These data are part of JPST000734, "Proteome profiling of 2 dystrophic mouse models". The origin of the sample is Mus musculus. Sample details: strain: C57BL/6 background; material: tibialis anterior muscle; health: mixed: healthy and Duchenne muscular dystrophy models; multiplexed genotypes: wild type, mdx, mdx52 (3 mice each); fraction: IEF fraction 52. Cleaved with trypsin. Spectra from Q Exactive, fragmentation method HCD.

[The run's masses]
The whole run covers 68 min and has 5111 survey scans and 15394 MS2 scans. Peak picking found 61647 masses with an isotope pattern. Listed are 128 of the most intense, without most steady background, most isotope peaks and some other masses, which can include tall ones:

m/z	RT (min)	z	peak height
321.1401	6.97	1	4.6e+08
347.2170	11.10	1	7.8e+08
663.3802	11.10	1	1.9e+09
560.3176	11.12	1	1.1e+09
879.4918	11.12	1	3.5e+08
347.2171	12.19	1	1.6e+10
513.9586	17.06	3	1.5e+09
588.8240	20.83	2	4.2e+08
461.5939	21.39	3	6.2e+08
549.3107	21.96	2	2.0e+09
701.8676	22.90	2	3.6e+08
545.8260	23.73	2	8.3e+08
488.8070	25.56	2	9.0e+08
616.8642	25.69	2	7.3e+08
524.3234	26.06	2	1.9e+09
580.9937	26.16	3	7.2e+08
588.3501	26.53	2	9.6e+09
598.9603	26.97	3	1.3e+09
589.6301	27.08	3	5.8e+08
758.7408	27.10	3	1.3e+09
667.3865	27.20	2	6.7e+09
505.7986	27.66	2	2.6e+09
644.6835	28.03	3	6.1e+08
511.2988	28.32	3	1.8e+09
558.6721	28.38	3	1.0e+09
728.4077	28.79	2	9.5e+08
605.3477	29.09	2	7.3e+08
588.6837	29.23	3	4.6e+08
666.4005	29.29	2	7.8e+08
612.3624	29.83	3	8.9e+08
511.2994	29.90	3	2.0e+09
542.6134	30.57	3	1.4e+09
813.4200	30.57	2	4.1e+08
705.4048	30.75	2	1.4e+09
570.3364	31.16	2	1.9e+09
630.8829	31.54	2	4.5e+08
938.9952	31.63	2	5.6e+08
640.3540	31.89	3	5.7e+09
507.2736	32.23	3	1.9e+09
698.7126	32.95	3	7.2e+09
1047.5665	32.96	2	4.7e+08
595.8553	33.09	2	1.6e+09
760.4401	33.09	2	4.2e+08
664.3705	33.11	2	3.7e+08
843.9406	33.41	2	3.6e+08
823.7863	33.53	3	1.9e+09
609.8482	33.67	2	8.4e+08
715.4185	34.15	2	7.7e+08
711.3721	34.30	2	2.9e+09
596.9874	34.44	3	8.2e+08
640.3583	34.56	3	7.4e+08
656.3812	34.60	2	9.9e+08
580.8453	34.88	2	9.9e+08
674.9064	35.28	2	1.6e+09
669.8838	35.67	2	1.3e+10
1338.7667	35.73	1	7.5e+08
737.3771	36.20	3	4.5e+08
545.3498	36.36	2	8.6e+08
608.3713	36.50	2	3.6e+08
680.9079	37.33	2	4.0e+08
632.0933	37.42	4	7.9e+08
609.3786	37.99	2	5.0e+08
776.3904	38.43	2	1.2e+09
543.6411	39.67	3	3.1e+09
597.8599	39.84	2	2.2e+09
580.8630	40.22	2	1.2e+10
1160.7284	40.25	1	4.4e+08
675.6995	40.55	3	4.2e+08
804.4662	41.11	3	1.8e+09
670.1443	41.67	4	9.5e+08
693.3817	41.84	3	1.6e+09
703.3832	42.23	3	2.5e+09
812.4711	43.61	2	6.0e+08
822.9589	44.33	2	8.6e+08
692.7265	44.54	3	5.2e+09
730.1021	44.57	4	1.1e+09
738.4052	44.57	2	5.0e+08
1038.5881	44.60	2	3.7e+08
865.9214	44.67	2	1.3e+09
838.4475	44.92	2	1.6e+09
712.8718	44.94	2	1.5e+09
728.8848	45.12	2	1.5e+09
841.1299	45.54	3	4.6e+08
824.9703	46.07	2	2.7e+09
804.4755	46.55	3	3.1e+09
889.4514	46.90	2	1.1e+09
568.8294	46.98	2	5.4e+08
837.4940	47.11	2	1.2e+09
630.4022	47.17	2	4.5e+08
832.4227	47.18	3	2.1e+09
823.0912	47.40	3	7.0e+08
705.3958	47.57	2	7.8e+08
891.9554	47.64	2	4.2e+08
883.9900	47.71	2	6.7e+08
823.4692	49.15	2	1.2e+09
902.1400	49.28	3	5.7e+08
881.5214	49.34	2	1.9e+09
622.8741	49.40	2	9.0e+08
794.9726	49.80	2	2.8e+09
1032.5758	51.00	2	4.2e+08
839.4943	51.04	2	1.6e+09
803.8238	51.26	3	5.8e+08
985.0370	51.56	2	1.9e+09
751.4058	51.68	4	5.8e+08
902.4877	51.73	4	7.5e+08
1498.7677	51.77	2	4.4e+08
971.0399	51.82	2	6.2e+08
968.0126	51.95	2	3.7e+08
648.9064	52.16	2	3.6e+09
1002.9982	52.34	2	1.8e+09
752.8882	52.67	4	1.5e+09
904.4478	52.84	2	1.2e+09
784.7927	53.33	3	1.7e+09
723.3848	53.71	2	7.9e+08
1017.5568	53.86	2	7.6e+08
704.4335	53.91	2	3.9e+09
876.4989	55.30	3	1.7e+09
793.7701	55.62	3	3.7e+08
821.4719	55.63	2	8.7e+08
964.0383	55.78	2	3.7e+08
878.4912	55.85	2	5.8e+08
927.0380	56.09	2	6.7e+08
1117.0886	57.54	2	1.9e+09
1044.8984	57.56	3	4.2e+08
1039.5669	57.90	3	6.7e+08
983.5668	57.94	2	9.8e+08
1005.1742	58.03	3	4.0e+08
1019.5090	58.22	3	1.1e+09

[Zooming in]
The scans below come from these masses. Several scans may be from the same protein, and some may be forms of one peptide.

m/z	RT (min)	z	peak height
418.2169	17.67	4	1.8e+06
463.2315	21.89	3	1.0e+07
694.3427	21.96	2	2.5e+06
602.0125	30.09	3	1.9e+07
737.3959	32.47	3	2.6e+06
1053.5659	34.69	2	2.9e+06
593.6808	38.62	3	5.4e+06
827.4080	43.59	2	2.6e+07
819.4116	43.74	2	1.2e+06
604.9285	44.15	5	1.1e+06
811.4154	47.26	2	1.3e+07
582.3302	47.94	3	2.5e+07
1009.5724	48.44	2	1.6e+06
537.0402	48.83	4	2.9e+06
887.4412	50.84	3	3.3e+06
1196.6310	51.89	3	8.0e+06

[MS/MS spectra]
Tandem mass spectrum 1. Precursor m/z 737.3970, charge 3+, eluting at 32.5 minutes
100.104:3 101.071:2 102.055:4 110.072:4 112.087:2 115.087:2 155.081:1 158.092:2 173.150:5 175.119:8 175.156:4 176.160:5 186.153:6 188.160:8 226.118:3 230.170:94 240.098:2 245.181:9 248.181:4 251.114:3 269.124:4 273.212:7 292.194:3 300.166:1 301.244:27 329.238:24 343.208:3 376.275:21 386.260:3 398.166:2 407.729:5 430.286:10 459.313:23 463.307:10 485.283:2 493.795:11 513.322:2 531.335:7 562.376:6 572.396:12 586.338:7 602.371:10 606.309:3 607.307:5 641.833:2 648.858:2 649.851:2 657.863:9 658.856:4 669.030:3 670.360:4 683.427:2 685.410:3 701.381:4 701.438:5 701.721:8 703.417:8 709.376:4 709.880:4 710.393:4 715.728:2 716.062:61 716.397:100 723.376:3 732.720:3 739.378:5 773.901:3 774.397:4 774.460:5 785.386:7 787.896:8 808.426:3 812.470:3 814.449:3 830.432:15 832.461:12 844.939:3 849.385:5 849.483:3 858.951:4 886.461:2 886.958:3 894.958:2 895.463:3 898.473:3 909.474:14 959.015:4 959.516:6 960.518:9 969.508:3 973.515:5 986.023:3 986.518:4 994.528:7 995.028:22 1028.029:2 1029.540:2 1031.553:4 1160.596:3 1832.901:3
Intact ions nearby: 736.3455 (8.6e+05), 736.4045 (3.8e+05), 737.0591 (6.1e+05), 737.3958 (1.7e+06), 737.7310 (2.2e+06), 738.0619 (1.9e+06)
Identified fragments: Imm-Q 101.071, Imm-E 102.055, Imm-R-NH3 112.087, intact tag 230.170, a1 301.244, b1 329.238, y1 376.275, b2 430.286, y2-CH4SO 459.313, b3-H2O 513.322, b3 531.335, y3-CH4SO 572.396, b4 602.371, b10-H2O^2+ 649.851, b10^2+ 658.856, b5-H2O 685.410, y4-CH4SO 701.438, b5 703.417, p-CH4SO^3+ 716.062, p-CH4SO^3+ 13C 716.397, b11^2+ 723.376, b12^2+ 787.896, b6-H2O 814.449, b6 832.461, b7 960.518, b8 1031.553, b9 1160.596
Best hit: [+229.1629]-VTTATEQAEREEIM[+15.9949]K[+229.1629] (high)
From: Protein numb homolog (Numb, Q9QZS3)

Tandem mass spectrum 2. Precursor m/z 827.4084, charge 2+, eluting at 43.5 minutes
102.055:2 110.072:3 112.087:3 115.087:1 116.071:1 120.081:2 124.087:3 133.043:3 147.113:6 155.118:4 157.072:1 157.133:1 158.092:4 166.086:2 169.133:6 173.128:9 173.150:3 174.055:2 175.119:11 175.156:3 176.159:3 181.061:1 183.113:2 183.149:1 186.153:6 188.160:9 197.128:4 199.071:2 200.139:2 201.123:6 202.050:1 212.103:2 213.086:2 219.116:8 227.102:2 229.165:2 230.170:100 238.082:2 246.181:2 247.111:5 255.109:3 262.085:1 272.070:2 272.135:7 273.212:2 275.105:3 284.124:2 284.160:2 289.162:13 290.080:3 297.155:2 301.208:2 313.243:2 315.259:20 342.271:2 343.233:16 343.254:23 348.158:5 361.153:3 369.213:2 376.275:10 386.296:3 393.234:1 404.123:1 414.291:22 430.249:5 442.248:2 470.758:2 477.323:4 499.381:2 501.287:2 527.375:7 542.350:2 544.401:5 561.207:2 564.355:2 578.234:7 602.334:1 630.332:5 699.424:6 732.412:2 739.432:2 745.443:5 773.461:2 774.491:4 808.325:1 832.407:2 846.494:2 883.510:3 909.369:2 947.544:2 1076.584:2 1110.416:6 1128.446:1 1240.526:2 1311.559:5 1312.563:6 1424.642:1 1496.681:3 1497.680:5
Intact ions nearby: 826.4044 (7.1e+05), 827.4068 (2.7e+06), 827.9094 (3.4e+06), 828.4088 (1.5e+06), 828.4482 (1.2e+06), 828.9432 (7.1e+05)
Identified fragments: Imm-E 102.055, Imm-R-NH3 112.087, Imm-C(cam) 133.043, y1-NH3 158.092, y1 175.119, intact tag 230.170, y2-NH3 272.135, y2 289.162, a1 315.259, b1 343.254, a2 386.296, C[+57.0215]EN internal 404.123, b2 414.291, a3 499.381, b3 527.375, y4-NH3 561.207, y4 578.234, b4 745.443, y6 808.325, b5 846.494, y7 909.369, b6 947.544, b7 1076.584, y8-NH3 1110.416, y9 1240.526, y10 1311.559, y10 13C 1312.563
Best hit: [+229.1629]-IAIW[+31.9898]TTEC[+57.0215]ENR (fairly high)
From: Eukaryotic translation initiation factor 4E (Eif4e, P63073)

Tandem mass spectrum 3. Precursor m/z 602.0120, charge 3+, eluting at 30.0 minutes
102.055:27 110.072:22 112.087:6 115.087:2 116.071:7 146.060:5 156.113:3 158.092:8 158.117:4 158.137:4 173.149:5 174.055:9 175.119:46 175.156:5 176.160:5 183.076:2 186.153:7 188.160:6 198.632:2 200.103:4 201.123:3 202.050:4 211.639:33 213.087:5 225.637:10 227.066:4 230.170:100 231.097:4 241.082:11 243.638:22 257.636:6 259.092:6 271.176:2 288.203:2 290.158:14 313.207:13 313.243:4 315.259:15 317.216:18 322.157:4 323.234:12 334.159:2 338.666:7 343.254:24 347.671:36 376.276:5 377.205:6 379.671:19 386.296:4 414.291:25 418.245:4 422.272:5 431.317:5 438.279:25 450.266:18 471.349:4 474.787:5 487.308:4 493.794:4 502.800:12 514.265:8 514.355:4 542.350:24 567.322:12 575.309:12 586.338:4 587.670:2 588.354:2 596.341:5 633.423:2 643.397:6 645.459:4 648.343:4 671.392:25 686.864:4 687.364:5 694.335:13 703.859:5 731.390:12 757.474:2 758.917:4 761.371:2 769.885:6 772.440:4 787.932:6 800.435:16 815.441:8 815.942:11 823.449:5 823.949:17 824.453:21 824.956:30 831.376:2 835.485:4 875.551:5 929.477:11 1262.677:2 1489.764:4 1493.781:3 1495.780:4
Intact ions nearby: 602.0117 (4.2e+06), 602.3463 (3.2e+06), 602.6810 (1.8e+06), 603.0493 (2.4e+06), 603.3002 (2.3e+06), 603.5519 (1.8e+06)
Identified fragments: Imm-E 102.055, Imm-R-NH3 112.087, y1-NH3 158.092, y1 175.119, intact tag 230.170, y2-NH3 271.176, y2 288.203, a1 315.259, y3^2+ 323.234, b1 343.254, a2 386.296, b2 414.291, y5^2+ 438.279, y6-H2O^2+ 493.794, y6^2+ 502.800, a3 514.355, b3 542.350, y7^2+ 567.322, TEK[+229.1629] internal 588.354, p-NH3^3+ 596.341, a4 643.397, y3 645.459, b4 671.392, y9-H2O^2+ 686.864, y9-NH3^2+ 687.364, y10^2+ 731.390, y4-NH3 757.474, b9^2+ 758.917, a5 772.440, b5 800.435, y5 875.551, b6 929.477, y8 1262.677
Best hit: [+229.1629]-LAQEEETEK[+229.1629]LR (high)
From: Ankyrin repeat domain-containing protein 2 (Ankrd2, Q9WV06)

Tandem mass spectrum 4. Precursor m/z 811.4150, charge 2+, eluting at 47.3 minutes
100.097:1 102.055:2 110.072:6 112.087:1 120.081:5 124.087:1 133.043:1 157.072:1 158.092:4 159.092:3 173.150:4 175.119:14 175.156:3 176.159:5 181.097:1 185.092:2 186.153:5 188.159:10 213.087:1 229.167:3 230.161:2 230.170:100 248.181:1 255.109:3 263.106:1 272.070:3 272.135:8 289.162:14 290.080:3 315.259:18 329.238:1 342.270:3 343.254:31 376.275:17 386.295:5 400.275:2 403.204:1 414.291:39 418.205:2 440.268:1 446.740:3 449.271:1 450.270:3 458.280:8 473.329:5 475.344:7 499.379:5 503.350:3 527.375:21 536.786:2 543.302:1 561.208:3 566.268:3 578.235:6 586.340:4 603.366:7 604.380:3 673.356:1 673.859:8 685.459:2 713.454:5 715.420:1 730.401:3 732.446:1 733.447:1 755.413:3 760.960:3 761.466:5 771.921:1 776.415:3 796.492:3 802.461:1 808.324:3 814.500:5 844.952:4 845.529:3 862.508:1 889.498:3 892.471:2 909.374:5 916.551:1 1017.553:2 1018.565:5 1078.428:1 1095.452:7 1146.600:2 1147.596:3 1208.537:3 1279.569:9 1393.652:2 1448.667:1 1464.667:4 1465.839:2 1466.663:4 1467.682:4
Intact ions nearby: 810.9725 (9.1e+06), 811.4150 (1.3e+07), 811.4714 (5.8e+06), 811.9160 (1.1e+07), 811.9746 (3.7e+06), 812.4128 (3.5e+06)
Against scan 2, this peptide measures about 31.99 Da lighter. The peaks in common include scan 2's b1, b2, b3, y1, y2, y4, y6 and y7. Shifted by that mass: that scan's b4 to 713.454, b5 to 814.500, y9 to 1208.537, y10 to 1279.569.
Identified fragments: Imm-E 102.055, Imm-R-NH3 112.087, Imm-C(cam) 133.043, y1-NH3 158.092, Imm-W 159.092, y1 175.119, intact tag 230.170, EC[+57.0215]-H2O internal 272.070, y2-NH3 272.135, y2 289.162, EC[+57.0215] internal 290.080, a1 315.259, b1 343.254, a2 386.295, b2 414.291, y3 418.205, a3 499.379, b3 527.375, y4-NH3 561.208, y4 578.235, a4 685.459, b4 713.454, b5-H2O 796.492, y6 808.324, b5 814.500, y7 909.374, y8-NH3 1078.428, y8 1095.452, y9 1208.537, y10 1279.569
Best hit: [+229.1629]-IAIWTTEC[+57.0215]ENR (high)
From: Eukaryotic translation initiation factor 4E (Eif4e, P63073)

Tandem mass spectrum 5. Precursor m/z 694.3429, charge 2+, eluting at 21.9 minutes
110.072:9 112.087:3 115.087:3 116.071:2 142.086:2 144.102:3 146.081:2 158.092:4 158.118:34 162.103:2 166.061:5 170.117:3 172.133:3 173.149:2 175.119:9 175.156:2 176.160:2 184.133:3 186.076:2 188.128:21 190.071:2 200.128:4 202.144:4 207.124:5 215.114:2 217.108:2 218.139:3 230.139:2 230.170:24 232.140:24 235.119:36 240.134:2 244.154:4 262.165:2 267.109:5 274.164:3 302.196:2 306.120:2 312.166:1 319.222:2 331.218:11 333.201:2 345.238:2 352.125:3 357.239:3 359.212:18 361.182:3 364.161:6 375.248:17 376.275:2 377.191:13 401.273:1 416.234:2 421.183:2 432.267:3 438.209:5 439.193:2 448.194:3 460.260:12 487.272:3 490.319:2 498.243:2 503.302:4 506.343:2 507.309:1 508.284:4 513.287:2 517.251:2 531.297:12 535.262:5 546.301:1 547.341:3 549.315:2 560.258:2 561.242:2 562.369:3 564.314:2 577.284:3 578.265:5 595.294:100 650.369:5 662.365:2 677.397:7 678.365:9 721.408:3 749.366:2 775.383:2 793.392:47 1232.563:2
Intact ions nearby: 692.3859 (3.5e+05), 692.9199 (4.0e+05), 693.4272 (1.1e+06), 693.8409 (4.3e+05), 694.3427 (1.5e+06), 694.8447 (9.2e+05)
Identified fragments: Imm-H 110.072, Imm-R-NH3 112.087, y1-NH3 158.092, y1 175.119, PH-CO internal 207.124, y2-NH3 215.114, intact tag 230.170, y2 232.140, PH internal 235.119, HE internal 267.109, a1 331.218, b1 359.212, y3 361.182, PHE internal 364.161, PHEG internal 421.183, a2 432.267, b2 460.260, y4 498.243, a3 503.302, b3-H2O 513.287, b3 531.297, y5-H2O 577.284, y5-NH3 578.265, y5 595.294, a4 650.369, b4 678.365, b5-H2O 775.383, b5 793.392
Best hit: [+229.1629]-ETAFDPHEGR (high)
From: Protein phosphatase 1 regulatory subunit 3A (Ppp1r3a, Q99MR9)

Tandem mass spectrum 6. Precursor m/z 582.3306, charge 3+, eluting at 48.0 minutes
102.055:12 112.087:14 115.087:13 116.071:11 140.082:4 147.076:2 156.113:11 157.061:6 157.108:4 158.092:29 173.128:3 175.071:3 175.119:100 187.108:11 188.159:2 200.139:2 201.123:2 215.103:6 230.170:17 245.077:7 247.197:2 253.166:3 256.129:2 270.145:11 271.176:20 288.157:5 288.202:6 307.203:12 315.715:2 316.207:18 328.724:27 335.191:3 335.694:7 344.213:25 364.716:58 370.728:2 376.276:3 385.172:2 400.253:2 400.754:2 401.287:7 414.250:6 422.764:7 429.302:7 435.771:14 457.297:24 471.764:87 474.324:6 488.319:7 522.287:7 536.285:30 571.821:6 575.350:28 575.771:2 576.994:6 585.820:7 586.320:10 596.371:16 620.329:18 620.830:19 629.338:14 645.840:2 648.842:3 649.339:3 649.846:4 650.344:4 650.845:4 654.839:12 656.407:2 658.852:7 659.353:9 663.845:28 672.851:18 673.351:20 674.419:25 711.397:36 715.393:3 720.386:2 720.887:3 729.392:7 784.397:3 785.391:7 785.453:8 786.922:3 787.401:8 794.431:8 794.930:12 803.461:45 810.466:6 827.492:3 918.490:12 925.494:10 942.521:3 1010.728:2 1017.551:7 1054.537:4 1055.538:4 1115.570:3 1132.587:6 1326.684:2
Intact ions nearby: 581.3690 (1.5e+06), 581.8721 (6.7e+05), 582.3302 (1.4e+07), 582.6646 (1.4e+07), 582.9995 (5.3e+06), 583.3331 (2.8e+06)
Identified fragments: Imm-E 102.055, Imm-R-NH3 112.087, SS-CO internal 147.076, SS-H2O internal 157.061, y1-H2O 157.108, y1-NH3 158.092, SL-CO internal 173.128, SS internal 175.071, y1 175.119, VS internal 187.108, SL internal 201.123, DV internal 215.103, intact tag 230.170, DE internal 245.077, SSL-H2O internal 270.145, y2-NH3 271.176, SSL internal 288.157, y2 288.202, b3^2+ 307.203, b1 344.213, b4^2+ 364.716, y3 401.287, b5^2+ 414.250, a2 429.302, b2 457.297, b6^2+ 471.764, y4 488.319, b7^2+ 536.285, y5 575.350, b8^2+ 585.820, b8^2+ 13C 586.320, b3-NH3 596.371, b9-H2O^2+ 620.329, b9-H2O^2+ 13C 620.830, b9^2+ 629.338, y6-H2O 656.407, b10-H2O^2+ 663.845, b10^2+ 672.851, b10^2+ 13C 673.351, y6 674.419, b4-NH3 711.397, b11-H2O^2+ 720.386, b11-H2O^2+ 13C 720.887, b11^2+ 729.392, y7-H2O 785.453, y7 803.461, b5-NH3 810.466, b5 827.492, y8 918.490, b6-NH3 925.494, b6 942.521, y9 1017.551, b7-NH3 1054.537, b7-NH3 13C 1055.538, y10 1132.587, b10-H2O 1326.684
Best hit: [+229.1629]-NLRDVDEVSSLLR (high)
From: T-complex protein 1 subunit theta (Cct8, P42932)

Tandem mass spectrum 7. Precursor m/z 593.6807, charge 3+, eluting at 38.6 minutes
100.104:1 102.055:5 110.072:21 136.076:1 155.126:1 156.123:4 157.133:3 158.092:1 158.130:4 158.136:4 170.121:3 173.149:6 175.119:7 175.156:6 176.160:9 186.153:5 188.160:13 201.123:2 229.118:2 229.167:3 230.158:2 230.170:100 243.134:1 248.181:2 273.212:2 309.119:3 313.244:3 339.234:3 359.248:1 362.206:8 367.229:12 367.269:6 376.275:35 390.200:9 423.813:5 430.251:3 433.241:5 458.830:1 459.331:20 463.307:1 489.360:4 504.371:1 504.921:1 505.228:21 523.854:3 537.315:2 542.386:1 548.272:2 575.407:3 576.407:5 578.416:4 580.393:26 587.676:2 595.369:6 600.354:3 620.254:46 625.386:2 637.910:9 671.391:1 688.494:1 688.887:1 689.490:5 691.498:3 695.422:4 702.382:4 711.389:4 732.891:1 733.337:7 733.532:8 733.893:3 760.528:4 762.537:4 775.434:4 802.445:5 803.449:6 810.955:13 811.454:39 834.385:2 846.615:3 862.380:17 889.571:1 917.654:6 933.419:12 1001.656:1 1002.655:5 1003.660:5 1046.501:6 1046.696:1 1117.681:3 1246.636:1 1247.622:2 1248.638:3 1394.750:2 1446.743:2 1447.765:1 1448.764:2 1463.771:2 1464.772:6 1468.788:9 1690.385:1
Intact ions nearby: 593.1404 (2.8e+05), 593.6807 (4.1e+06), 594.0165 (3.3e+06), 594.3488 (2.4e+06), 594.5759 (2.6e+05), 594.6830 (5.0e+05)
Identified fragments: Imm-E 102.055, intact tag 230.170, y1-NH3 359.248, a1 362.206, y2^2+ 367.269, y1 376.275, b1 390.200, y3^2+ 423.813, y4^2+ 459.331, b2 505.228, y5^2+ 523.854, ALK[+229.1629] internal 542.386, y6^2+ 580.393, p-H2O^3+ 587.676, b3 620.254, y7^2+ 637.910, y8^2+ 695.422, b8^2+ 702.382, b4 733.337, y2 733.532, a5 834.385, y3 846.615, b5 862.380, y4 917.654, b6 933.419, b7 1046.501, y5 1046.696
Best hit: [+229.1629]-C[+57.0215]DDLEALK[+229.1629]K[+229.1629] (high)
From: Integrin beta-1 (Itgb1, P09055)

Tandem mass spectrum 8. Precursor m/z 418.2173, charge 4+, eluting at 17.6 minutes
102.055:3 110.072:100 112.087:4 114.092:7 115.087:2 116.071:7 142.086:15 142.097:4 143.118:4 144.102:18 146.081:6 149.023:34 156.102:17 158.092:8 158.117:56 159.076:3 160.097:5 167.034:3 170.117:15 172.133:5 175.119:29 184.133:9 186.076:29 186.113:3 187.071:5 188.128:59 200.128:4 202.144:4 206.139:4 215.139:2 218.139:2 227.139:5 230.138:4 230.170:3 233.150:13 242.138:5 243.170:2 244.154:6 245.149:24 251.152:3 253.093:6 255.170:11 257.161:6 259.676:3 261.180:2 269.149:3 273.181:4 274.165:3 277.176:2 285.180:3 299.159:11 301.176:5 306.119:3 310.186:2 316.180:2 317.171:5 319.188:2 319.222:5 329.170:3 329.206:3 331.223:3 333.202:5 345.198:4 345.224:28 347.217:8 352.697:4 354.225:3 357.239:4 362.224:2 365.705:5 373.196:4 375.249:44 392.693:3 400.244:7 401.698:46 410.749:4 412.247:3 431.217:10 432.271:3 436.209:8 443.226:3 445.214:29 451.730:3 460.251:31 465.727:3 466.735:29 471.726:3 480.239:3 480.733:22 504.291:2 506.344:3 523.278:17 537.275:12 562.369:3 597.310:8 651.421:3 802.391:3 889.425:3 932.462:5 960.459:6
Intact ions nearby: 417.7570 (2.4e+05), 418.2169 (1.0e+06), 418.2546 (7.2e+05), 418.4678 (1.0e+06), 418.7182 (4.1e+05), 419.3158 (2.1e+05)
Identified fragments: Imm-E 102.055, Imm-H 110.072, Imm-R-NH3 112.087, y1-NH3 158.092, y1 175.119, intact tag 230.170, b2^2+ 251.152, y2-NH3 257.161, y5^2+ 299.159, b1 345.198, y3 345.224, b5-H2O^2+ 392.693, b5^2+ 401.698, b6-H2O^2+ 436.209, y4-NH3 443.226, b6^2+ 445.214, y4 460.251, b7-H2O^2+ 471.726, b7^2+ 480.733, b8^2+ 537.275, y5 597.310, b5 802.391, b6 889.425, a7 932.462, b7 960.459
Best hit: [+229.1629]-DREGDSALHDAVR (high)
From: Ankyrin repeat domain-containing protein 2 (Ankrd2, Q9WV06)

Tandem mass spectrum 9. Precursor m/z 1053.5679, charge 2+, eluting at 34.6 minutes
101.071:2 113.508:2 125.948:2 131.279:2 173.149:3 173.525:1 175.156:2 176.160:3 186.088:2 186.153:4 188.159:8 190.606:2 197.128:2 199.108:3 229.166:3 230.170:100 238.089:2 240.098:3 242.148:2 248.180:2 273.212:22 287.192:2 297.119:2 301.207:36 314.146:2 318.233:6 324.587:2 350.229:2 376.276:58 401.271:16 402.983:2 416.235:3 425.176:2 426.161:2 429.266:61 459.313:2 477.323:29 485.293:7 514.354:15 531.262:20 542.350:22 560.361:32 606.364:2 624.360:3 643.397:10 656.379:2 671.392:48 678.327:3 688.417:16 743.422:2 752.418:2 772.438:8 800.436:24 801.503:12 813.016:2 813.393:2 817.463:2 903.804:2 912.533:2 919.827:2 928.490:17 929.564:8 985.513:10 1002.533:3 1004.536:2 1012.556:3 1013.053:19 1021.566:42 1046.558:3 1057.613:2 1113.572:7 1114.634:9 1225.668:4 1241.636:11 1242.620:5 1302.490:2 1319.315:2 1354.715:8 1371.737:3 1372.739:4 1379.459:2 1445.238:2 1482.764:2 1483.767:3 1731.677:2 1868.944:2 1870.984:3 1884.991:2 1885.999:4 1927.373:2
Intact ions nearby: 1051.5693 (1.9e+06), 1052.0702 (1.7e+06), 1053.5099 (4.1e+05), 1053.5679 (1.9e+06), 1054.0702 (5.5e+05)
Identified fragments: Imm-Q 101.071, QG internal 186.088, intact tag 230.170, QL internal 242.148, a1 273.212, b1 301.207, QGQ internal 314.146, y1 376.276, a2 401.271, b2 429.266, y2-H2O 459.313, y2 477.323, a3 514.354, b3 542.350, y3-CH4SO 560.361, y3 624.360, a4 643.397, b4 671.392, y4-CH4SO 688.417, y4 752.418, a5 772.438, b5 800.436, y5-CH4SO 801.503, b6 928.490, y6-CH4SO 929.564, b7 985.513, p-CH4SO^2+ 1021.566, y7-CH4SO 1057.613, b8 1113.572, y8-CH4SO 1114.634, b9 1241.636, b10 1354.715, y10-CH4SO 1371.737, y10-CH4SO 13C 1372.739, b11 1482.764, b11 13C 1483.767
Best hit: [+229.1629]-AQLEEQGQQLQM[+15.9949]TK[+229.1629] (high)
From: FYVE and coiled-coil domain-containing protein 1 (Fyco1, Q8VDC1)
Probable second peptide in the scan: [+229.1629]-GEDFYC[+57.0215]VTC[+57.0215]HETK[+229.1629] (2+, m/z 1052.49): b2 416.235, b3 531.262, y3 606.364, b4 678.327, y4 743.422

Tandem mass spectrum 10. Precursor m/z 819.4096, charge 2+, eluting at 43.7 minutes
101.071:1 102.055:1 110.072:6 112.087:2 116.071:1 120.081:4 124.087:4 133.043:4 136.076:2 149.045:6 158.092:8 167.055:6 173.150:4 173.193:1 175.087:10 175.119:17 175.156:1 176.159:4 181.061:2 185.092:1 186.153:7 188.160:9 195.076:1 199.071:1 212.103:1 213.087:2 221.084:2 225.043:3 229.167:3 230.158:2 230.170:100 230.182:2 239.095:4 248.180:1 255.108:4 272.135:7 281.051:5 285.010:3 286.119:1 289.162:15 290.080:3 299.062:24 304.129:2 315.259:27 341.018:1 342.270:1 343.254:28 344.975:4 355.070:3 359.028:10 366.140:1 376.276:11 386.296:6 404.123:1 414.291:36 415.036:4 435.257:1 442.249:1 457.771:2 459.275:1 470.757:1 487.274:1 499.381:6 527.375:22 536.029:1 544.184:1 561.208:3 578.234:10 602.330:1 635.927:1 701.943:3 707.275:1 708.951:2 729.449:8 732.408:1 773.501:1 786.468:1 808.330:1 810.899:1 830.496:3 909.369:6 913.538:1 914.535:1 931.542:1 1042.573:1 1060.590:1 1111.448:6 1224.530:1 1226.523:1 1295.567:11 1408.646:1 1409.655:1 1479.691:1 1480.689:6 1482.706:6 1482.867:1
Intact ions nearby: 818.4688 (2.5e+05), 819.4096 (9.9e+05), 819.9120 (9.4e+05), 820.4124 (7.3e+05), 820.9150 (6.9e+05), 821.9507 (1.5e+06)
Relative to scan 4, this peptide measures about 15.99 Da heavier. Shared peaks include scan 4's b1, b2, b3, y1, y2, y4, y6 and y7. Shifted by that mass: that scan's b4 to 729.449, b5 to 830.496, y8 to 1111.448, y9 to 1224.530, y10 to 1295.567.
Identified fragments: Imm-E 102.055, Imm-R-NH3 112.087, Imm-C(cam) 133.043, y1-NH3 158.092, y1 175.119, intact tag 230.170, y2-NH3 272.135, W[+15.9949]T-H2O internal 286.119, y2 289.162, EC[+57.0215] internal 290.080, W[+15.9949]T internal 304.129, a1 315.259, b1 343.254, a2 386.296, C[+57.0215]EN internal 404.123, b2 414.291, a3 499.381, b3 527.375, y4-NH3 561.208, y4 578.234, y5 707.275, b4 729.449, y6 808.330, p-NH3^2+ 810.899, b5 830.496, y7 909.369, b6-H2O 913.538, b6-H2O 13C 914.535, b6 931.542, b7-H2O 1042.573, b7 1060.590, y8 1111.448, y9 1224.530, y10 1295.567
Best hit: [+229.1629]-IAIW[+15.9949]TTEC[+57.0215]ENR (fairly high)
From: Eukaryotic translation initiation factor 4E (Eif4e, P63073)

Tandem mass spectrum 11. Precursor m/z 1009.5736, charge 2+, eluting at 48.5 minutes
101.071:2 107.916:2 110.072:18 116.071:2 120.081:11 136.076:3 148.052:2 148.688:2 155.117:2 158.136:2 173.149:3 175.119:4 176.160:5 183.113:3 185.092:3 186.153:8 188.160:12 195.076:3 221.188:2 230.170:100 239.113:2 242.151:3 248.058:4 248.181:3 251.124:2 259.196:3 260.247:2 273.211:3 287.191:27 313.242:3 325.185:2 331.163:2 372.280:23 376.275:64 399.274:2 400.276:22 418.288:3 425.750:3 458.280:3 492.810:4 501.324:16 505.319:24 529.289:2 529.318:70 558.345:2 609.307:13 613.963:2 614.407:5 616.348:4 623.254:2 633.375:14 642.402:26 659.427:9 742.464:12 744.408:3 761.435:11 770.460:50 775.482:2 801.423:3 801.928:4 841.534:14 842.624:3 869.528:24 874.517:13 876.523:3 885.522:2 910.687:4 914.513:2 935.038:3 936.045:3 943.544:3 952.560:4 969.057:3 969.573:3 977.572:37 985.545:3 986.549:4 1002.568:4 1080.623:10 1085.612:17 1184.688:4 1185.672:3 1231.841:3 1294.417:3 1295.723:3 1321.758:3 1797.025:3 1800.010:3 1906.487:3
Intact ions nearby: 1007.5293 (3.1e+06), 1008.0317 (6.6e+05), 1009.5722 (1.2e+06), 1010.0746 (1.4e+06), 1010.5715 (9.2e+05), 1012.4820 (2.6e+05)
Identified fragments: Imm-Q 101.071, intact tag 230.170, LQ internal 242.151, a1 259.196, b1 287.191, a2 372.280, y1 376.275, b2 400.276, a3 501.324, y2 505.319, b3 529.318, a4 614.407, y3-NH3 616.348, y3 633.375, b4 642.402, a5 742.464, y4-NH3 744.408, y4 761.435, b5 770.460, y11-NH3^2+ 801.423, y11-NH3^2+ 13C 801.928, a6 841.534, b6 869.528, y5 874.517, b7-CH4SO 952.560, p-CH4SO^2+ 977.572, y6-NH3 985.545, y6 1002.568, b8-CH4SO 1080.623, y7-CH4SO 1085.612, y8-CH4SO 1184.688, b10-CH4SO 1321.758
Best hit: [+229.1629]-GLELQVM[+15.9949]QLQQEK[+229.1629] (high)
From: FYVE and coiled-coil domain-containing protein 1 (Fyco1, Q8VDC1)

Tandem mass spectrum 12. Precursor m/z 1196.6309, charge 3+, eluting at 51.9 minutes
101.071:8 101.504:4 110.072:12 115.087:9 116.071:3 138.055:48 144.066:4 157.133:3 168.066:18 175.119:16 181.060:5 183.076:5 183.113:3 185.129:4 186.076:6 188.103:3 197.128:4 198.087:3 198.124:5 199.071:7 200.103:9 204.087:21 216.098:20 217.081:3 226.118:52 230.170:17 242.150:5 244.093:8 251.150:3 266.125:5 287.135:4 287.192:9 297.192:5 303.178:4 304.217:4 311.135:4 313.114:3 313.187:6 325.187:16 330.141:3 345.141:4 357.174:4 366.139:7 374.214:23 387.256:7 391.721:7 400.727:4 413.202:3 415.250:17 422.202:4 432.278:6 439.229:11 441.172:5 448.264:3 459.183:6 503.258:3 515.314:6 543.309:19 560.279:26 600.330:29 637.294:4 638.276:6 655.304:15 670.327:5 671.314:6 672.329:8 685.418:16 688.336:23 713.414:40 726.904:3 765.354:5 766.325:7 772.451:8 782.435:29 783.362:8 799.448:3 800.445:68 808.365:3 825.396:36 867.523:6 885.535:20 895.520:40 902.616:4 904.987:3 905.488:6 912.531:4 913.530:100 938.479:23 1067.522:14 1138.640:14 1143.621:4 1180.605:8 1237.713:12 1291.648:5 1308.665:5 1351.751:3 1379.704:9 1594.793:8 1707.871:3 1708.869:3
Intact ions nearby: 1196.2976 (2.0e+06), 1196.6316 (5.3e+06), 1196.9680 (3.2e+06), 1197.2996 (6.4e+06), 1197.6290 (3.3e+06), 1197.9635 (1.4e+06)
Identified fragments: Imm-Q 101.071, Imm-H 110.072, LA-CO internal 157.133, y1 175.119, LA internal 185.129, NT-CO internal 188.103, NT-H2O internal 198.087, PQ-CO internal 198.124, TD-H2O internal 199.071, QA internal 200.103, NT internal 216.098, TD internal 217.081, PQ internal 226.118, intact tag 230.170, QL internal 242.150, DQ internal 244.093, IH internal 251.150, HQ internal 266.125, SQA internal 287.135, b1 287.192, y2 303.178, QLA internal 313.187, PQV internal 325.187, TDQ internal 345.141, DQL internal 357.174, y3 374.214, a2 387.256, y7^2+ 413.202, b2 415.250, PQVN internal 439.229, NTDQ internal 459.183, y4 503.258, a3 515.314, b3 543.309, y5 560.279, b4 600.330, PQVNTD internal 655.304, y6-H2O 670.327, y6-NH3 671.314, a5 685.418, y6 688.336, b5 713.414, a6 772.451, b6-H2O 782.435, b6 800.445, y7-NH3 808.365, y7 825.396, a7 885.535, b7-H2O 895.520, b7 913.530, y8 938.479, y9 1067.522, b9 1138.640, y10 1180.605, b10 1237.713, y11-NH3 1291.648, y11 1308.665, b11 1351.751, y12 1379.704, y14 1594.793, y15 1707.871, y15 13C 1708.869
Best hit: [+229.1629]-GQQGLSLPQVNTDQLALSQAQLEIHQGEAQR as its M+1 isotope (high)
From: FYVE and coiled-coil domain-containing protein 1 (Fyco1, Q8VDC1)

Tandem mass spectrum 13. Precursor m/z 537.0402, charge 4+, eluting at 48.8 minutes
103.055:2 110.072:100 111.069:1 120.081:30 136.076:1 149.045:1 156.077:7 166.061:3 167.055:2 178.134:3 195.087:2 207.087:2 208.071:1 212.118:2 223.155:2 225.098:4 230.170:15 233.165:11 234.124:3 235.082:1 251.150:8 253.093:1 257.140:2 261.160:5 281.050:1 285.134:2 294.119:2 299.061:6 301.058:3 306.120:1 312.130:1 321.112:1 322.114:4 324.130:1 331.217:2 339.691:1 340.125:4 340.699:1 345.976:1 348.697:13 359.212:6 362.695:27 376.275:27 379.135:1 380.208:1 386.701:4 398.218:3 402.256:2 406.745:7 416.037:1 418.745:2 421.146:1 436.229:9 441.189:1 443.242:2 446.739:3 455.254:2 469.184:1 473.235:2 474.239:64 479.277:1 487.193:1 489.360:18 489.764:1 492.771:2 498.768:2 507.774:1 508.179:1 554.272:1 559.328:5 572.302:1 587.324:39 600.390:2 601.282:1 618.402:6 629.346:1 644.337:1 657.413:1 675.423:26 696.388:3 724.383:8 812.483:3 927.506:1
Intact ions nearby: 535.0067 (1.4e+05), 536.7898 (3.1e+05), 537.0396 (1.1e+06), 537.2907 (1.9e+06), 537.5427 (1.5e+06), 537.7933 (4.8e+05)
Identified fragments: Imm-H 110.072, Imm-F 120.081, HG internal 195.087, LH-CO internal 223.155, N[+0.9840]H-CO internal 225.098, intact tag 230.170, FL-CO internal 233.165, LH internal 251.150, N[+0.9840]H internal 253.093, HF-CO internal 257.140, FL internal 261.160, HF internal 285.134, HGE-H2O internal 306.120, SN[+0.9840]H-H2O internal 322.114, HGE internal 324.130, a1 331.217, SN[+0.9840]H internal 340.125, b1 359.212, b4^2+ 362.695, y1 376.275, LHF internal 398.218, y5^2+ 406.745, b5^2+ 436.229, y6-H2O^2+ 455.254, b2 474.239, FSN[+0.9840]H internal 487.193, y2 489.360, b6^2+ 492.771, y7-H2O^2+ 498.768, y7^2+ 507.774, a3 559.328, y8-H2O^2+ 572.302, b3 587.324, y3-H2O 600.390, y3 618.402, y4-H2O 657.413, y4 675.423, a4 696.388, b4 724.383, y5 812.483, y6 927.506
Best hit: [+229.1629]-EDLHFLFSN[+0.9840]HGEIK[+229.1629] (high)
From: Lupus La protein homolog (Ssb, P32067)

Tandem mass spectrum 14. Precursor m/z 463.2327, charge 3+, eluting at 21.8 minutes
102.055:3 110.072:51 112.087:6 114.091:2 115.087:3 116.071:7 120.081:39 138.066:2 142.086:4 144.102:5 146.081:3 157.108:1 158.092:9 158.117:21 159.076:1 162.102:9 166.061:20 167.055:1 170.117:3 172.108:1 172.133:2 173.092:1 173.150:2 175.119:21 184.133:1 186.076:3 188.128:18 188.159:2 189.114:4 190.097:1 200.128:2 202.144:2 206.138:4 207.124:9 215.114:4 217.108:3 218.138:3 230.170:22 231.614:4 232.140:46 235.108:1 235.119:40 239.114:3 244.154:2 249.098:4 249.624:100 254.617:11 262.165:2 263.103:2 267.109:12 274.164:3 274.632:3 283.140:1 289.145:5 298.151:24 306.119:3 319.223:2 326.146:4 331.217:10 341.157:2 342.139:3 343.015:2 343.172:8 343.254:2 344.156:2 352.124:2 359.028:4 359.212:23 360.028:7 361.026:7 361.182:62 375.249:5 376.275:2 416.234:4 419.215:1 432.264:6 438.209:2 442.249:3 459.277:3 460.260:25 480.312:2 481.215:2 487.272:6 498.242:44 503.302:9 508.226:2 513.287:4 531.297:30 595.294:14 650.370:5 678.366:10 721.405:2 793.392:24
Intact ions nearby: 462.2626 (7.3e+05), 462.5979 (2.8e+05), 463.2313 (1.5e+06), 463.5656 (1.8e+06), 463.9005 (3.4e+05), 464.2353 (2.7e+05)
Same neutral mass as scan 5, in a different charge state and at about the same time. The peaks in common include that scan's b3, b4, b5, y1, y2, y3, y4 and y5.
Identified fragments: Imm-E 102.055, Imm-H 110.072, Imm-R-NH3 112.087, Imm-F 120.081, y1-H2O 157.108, y1-NH3 158.092, TA internal 173.092, y1 175.119, PH-CO internal 207.124, y2-NH3 215.114, intact tag 230.170, y2 232.140, FD-CO internal 235.108, PH internal 235.119, HE-CO internal 239.114, HE-H2O internal 249.098, y4^2+ 249.624, FD internal 263.103, HE internal 267.109, y5-H2O^2+ 289.145, y5^2+ 298.151, a1 331.217, y3-H2O 343.172, y3-NH3 344.156, b1 359.212, y3 361.182, a2 432.264, b2-H2O 442.249, b2 460.260, y4-NH3 481.215, y4 498.242, a3 503.302, b3-H2O 513.287, b3 531.297, y5 595.294, a4 650.370, b4 678.366, b5 793.392
Best hit: [+229.1629]-ETAFDPHEGR (high)
From: Protein phosphatase 1 regulatory subunit 3A (Ppp1r3a, Q99MR9)

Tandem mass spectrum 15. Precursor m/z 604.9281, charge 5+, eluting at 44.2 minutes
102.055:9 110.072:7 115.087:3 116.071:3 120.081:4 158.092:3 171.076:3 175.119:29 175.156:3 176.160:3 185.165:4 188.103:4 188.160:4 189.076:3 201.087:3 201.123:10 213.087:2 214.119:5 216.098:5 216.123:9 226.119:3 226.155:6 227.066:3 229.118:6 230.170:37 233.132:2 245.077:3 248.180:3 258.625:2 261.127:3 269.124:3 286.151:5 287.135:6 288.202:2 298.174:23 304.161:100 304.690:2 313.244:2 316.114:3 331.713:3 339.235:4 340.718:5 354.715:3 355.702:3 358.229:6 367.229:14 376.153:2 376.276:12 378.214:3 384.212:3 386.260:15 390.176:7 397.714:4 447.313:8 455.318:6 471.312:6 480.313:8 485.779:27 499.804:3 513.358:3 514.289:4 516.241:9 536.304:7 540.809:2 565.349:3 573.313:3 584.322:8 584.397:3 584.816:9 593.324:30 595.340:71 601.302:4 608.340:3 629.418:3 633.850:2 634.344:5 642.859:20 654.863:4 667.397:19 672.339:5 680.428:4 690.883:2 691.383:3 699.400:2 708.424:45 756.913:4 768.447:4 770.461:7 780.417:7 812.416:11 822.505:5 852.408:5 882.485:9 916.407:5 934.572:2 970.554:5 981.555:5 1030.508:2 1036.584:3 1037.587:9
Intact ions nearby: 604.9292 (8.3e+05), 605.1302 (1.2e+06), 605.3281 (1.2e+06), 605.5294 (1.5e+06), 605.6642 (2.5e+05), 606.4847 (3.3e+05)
Identified fragments: Imm-E 102.055, Imm-H 110.072, y1-NH3 158.092, y1 175.119, intact tag 230.170, y4^2+ 258.625, y2-H2O 286.151, y2-NH3 287.135, y2 304.161, DAE internal 316.114, M[+15.9949]LD internal 376.153, y6^2+ 485.779, y4 516.241, y7^2+ 536.304, b7^2+ 540.809, y8-H2O^2+ 584.322, y8-NH3^2+ 584.816, y8^2+ 593.324, y9-H2O^2+ 633.850, y9-NH3^2+ 634.344, y9^2+ 642.859, b9^2+ 654.863, PK[+229.1629]PD internal 667.397, y10-NH3^2+ 690.883, y10-NH3^2+ 13C 691.383, y10^2+ 699.400, y11^2+ 756.913, b12^2+ 812.416, y6 970.554
Best hit: HLDIPK[+229.1629]M[+15.9949]LDAEDIVNTPK[+229.1629]PDER (fairly high) or HLDIP[+15.9949]K[+229.1629]MLDAEDIVNTPK[+229.1629]PDER (very low)
From: Alpha-actinin-2 (Actn2, Q9JI91)

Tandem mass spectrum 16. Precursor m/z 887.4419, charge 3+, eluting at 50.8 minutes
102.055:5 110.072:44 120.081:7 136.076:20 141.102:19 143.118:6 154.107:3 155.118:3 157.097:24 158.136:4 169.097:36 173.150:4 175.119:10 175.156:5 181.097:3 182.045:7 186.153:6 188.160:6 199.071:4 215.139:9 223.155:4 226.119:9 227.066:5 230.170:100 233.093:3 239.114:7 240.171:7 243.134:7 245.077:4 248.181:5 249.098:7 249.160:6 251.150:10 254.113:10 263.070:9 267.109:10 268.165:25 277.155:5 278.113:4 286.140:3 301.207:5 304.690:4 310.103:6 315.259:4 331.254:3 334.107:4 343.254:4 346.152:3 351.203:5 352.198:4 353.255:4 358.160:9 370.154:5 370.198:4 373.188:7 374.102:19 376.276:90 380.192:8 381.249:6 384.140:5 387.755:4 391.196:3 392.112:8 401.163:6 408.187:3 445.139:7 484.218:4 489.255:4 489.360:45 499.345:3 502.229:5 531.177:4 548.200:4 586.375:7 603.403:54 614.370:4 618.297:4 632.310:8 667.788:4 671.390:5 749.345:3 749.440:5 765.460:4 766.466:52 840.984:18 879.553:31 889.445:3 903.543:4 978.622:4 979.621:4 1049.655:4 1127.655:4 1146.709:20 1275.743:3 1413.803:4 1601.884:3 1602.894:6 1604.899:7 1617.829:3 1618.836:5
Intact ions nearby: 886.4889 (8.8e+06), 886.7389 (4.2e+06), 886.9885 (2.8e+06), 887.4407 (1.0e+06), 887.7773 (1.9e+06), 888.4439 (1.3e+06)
Identified fragments: -
Best hit: unidentified

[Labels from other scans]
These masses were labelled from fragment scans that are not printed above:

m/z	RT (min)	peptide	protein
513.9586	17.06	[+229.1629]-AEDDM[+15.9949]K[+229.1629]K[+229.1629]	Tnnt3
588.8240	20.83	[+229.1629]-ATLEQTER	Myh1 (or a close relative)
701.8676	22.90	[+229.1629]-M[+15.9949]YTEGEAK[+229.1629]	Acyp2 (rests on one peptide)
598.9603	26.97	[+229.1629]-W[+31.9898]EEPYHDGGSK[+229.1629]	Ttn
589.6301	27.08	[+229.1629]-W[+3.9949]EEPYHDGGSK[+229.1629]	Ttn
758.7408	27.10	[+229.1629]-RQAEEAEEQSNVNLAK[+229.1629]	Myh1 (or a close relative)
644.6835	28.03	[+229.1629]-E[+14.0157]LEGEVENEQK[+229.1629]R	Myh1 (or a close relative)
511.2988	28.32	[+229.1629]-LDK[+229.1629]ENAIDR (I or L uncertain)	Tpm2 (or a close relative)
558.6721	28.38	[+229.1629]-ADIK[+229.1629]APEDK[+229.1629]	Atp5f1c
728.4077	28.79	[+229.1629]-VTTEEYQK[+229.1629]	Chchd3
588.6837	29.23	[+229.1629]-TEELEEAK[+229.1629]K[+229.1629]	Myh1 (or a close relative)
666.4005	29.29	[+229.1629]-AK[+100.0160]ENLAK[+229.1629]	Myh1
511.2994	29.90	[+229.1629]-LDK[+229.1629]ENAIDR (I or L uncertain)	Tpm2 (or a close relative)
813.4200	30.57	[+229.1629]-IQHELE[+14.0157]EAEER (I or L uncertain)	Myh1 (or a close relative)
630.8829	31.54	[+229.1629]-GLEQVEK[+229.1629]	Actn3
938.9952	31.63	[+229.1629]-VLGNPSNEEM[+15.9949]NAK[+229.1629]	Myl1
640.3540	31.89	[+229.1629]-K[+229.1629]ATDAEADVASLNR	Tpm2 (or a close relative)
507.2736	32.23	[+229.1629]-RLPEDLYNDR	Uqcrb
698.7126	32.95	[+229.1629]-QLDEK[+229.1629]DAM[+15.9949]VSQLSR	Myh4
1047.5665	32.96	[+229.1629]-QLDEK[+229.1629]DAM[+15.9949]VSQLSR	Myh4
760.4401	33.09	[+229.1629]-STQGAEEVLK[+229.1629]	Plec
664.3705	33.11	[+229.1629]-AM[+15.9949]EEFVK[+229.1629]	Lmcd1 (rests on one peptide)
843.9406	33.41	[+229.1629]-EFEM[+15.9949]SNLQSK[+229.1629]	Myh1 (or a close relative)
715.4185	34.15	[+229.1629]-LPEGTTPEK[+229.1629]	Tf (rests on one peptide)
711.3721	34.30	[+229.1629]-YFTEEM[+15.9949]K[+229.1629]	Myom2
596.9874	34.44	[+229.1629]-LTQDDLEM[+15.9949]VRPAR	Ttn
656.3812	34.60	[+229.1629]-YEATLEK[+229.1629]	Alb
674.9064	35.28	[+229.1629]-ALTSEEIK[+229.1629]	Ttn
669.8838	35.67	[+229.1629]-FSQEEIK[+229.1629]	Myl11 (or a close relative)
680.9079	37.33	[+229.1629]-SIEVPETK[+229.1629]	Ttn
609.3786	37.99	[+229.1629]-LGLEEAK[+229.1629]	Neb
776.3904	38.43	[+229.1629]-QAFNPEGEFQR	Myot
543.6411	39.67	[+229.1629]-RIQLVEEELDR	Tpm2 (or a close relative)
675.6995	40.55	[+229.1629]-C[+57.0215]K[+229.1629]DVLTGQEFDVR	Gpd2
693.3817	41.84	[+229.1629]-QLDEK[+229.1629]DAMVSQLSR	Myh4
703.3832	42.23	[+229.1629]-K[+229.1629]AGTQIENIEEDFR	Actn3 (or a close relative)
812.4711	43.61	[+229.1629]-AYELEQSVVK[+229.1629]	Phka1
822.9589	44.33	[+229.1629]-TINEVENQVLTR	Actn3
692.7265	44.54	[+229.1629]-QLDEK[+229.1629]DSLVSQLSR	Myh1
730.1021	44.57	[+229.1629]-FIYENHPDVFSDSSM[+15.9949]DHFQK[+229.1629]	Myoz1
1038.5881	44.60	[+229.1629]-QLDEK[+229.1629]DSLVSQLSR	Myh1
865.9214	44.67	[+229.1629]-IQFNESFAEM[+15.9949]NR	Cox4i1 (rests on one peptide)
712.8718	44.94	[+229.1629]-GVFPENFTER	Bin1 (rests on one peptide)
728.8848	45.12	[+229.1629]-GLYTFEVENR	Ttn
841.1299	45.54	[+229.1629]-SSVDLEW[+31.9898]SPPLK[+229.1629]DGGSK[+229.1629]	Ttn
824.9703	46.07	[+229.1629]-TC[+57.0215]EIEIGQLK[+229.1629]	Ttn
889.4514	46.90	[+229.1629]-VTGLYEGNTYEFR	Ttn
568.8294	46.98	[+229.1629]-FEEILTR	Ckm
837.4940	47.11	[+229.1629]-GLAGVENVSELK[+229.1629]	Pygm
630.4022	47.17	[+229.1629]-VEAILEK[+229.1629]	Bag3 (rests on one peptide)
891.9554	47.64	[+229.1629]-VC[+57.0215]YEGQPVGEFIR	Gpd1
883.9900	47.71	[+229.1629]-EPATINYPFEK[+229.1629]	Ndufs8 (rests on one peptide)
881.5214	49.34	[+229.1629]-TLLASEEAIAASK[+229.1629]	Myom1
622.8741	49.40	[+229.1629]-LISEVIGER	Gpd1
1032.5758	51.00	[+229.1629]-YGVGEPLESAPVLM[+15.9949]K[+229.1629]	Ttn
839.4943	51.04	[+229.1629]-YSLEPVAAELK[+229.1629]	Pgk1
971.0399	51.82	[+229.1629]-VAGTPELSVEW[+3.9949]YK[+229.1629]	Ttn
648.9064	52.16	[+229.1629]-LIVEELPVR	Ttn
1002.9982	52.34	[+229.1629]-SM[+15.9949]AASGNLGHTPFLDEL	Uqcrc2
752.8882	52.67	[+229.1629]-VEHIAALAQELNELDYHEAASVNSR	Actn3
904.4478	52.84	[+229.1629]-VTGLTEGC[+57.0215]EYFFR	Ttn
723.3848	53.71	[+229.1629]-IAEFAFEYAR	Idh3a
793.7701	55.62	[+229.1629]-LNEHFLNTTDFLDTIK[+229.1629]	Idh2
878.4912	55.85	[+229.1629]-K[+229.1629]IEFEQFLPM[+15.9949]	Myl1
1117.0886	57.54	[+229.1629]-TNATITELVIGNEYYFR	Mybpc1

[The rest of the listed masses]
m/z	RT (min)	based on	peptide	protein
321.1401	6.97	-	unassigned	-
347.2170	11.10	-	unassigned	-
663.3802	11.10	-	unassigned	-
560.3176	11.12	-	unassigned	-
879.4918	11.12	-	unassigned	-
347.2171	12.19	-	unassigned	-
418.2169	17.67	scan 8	[+229.1629]-DREGDSALHDAVR	Ankrd2
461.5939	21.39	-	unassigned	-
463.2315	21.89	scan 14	[+229.1629]-ETAFDPHEGR	Ppp1r3a
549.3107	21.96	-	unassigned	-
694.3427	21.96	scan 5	[+229.1629]-ETAFDPHEGR	Ppp1r3a
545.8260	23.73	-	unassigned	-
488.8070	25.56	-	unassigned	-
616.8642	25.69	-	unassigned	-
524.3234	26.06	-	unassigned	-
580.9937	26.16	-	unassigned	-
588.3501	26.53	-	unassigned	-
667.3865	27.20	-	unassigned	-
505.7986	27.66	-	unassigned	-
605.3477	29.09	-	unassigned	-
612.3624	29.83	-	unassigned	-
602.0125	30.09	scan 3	[+229.1629]-LAQEEETEK[+229.1629]LR	Ankrd2
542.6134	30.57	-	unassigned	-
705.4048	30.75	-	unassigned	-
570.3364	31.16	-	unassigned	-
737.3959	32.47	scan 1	[+229.1629]-VTTATEQAEREEIM[+15.9949]K[+229.1629]	Numb
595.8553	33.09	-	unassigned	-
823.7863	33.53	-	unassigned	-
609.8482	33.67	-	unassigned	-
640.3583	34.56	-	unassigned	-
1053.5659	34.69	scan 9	[+229.1629]-AQLEEQGQQLQM[+15.9949]TK[+229.1629]	Fyco1
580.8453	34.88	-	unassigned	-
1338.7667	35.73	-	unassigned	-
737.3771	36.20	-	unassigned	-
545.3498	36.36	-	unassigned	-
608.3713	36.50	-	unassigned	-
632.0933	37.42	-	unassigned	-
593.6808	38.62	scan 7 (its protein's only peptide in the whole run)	[+229.1629]-C[+57.0215]DDLEALK[+229.1629]K[+229.1629]	Itgb1 (rests on one peptide)
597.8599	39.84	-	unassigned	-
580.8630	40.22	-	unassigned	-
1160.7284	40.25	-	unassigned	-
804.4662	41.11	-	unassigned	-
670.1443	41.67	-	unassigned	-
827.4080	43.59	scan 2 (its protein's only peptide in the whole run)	[+229.1629]-IAIW[+31.9898]TTEC[+57.0215]ENR	Eif4e (rests on one peptide)
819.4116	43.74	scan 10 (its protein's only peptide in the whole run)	[+229.1629]-IAIW[+15.9949]TTEC[+57.0215]ENR	Eif4e (rests on one peptide)
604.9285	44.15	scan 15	HLDIPK[+229.1629]M[+15.9949]LDAEDIVNTPK[+229.1629]PDER (site uncertain)	Actn2
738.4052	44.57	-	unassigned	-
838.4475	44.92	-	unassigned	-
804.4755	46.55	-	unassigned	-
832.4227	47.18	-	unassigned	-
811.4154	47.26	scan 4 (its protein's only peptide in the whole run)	[+229.1629]-IAIWTTEC[+57.0215]ENR	Eif4e (rests on one peptide)
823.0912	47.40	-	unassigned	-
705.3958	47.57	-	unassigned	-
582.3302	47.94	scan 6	[+229.1629]-NLRDVDEVSSLLR	Cct8
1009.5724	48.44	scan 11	[+229.1629]-GLELQVM[+15.9949]QLQQEK[+229.1629]	Fyco1
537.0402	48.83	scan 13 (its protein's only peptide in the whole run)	[+229.1629]-EDLHFLFSN[+0.9840]HGEIK[+229.1629]	Ssb (rests on one peptide)
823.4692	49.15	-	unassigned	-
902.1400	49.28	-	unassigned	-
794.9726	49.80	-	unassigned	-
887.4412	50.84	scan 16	unassigned	-
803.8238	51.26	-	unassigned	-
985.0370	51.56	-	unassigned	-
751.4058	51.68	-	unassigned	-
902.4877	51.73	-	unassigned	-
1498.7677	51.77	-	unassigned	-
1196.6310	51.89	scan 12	[+229.1629]-GQQGLSLPQVNTDQLALSQAQLEIHQGEAQR as its M+1 isotope	Fyco1
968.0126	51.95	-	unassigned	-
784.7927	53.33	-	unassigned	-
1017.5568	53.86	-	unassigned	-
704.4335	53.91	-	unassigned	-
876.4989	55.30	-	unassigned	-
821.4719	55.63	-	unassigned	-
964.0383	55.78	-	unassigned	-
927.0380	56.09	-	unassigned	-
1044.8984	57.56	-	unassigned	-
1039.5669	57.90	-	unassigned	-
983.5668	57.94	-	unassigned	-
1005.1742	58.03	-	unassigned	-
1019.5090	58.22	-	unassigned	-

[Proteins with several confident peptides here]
- Scans 3 and 8: 2 peptides of Ankyrin repeat domain-containing protein 2 (Ankrd2, Q9WV06). These scans cover residues 18-28 and 246-258 of its 328 residues.
- Scans 9, 11 and 12: 3 peptides of FYVE and coiled-coil domain-containing protein 1 (Fyco1, Q8VDC1). These scans cover residues 716-746, 905-917 and 989-1002 of its 1437 residues.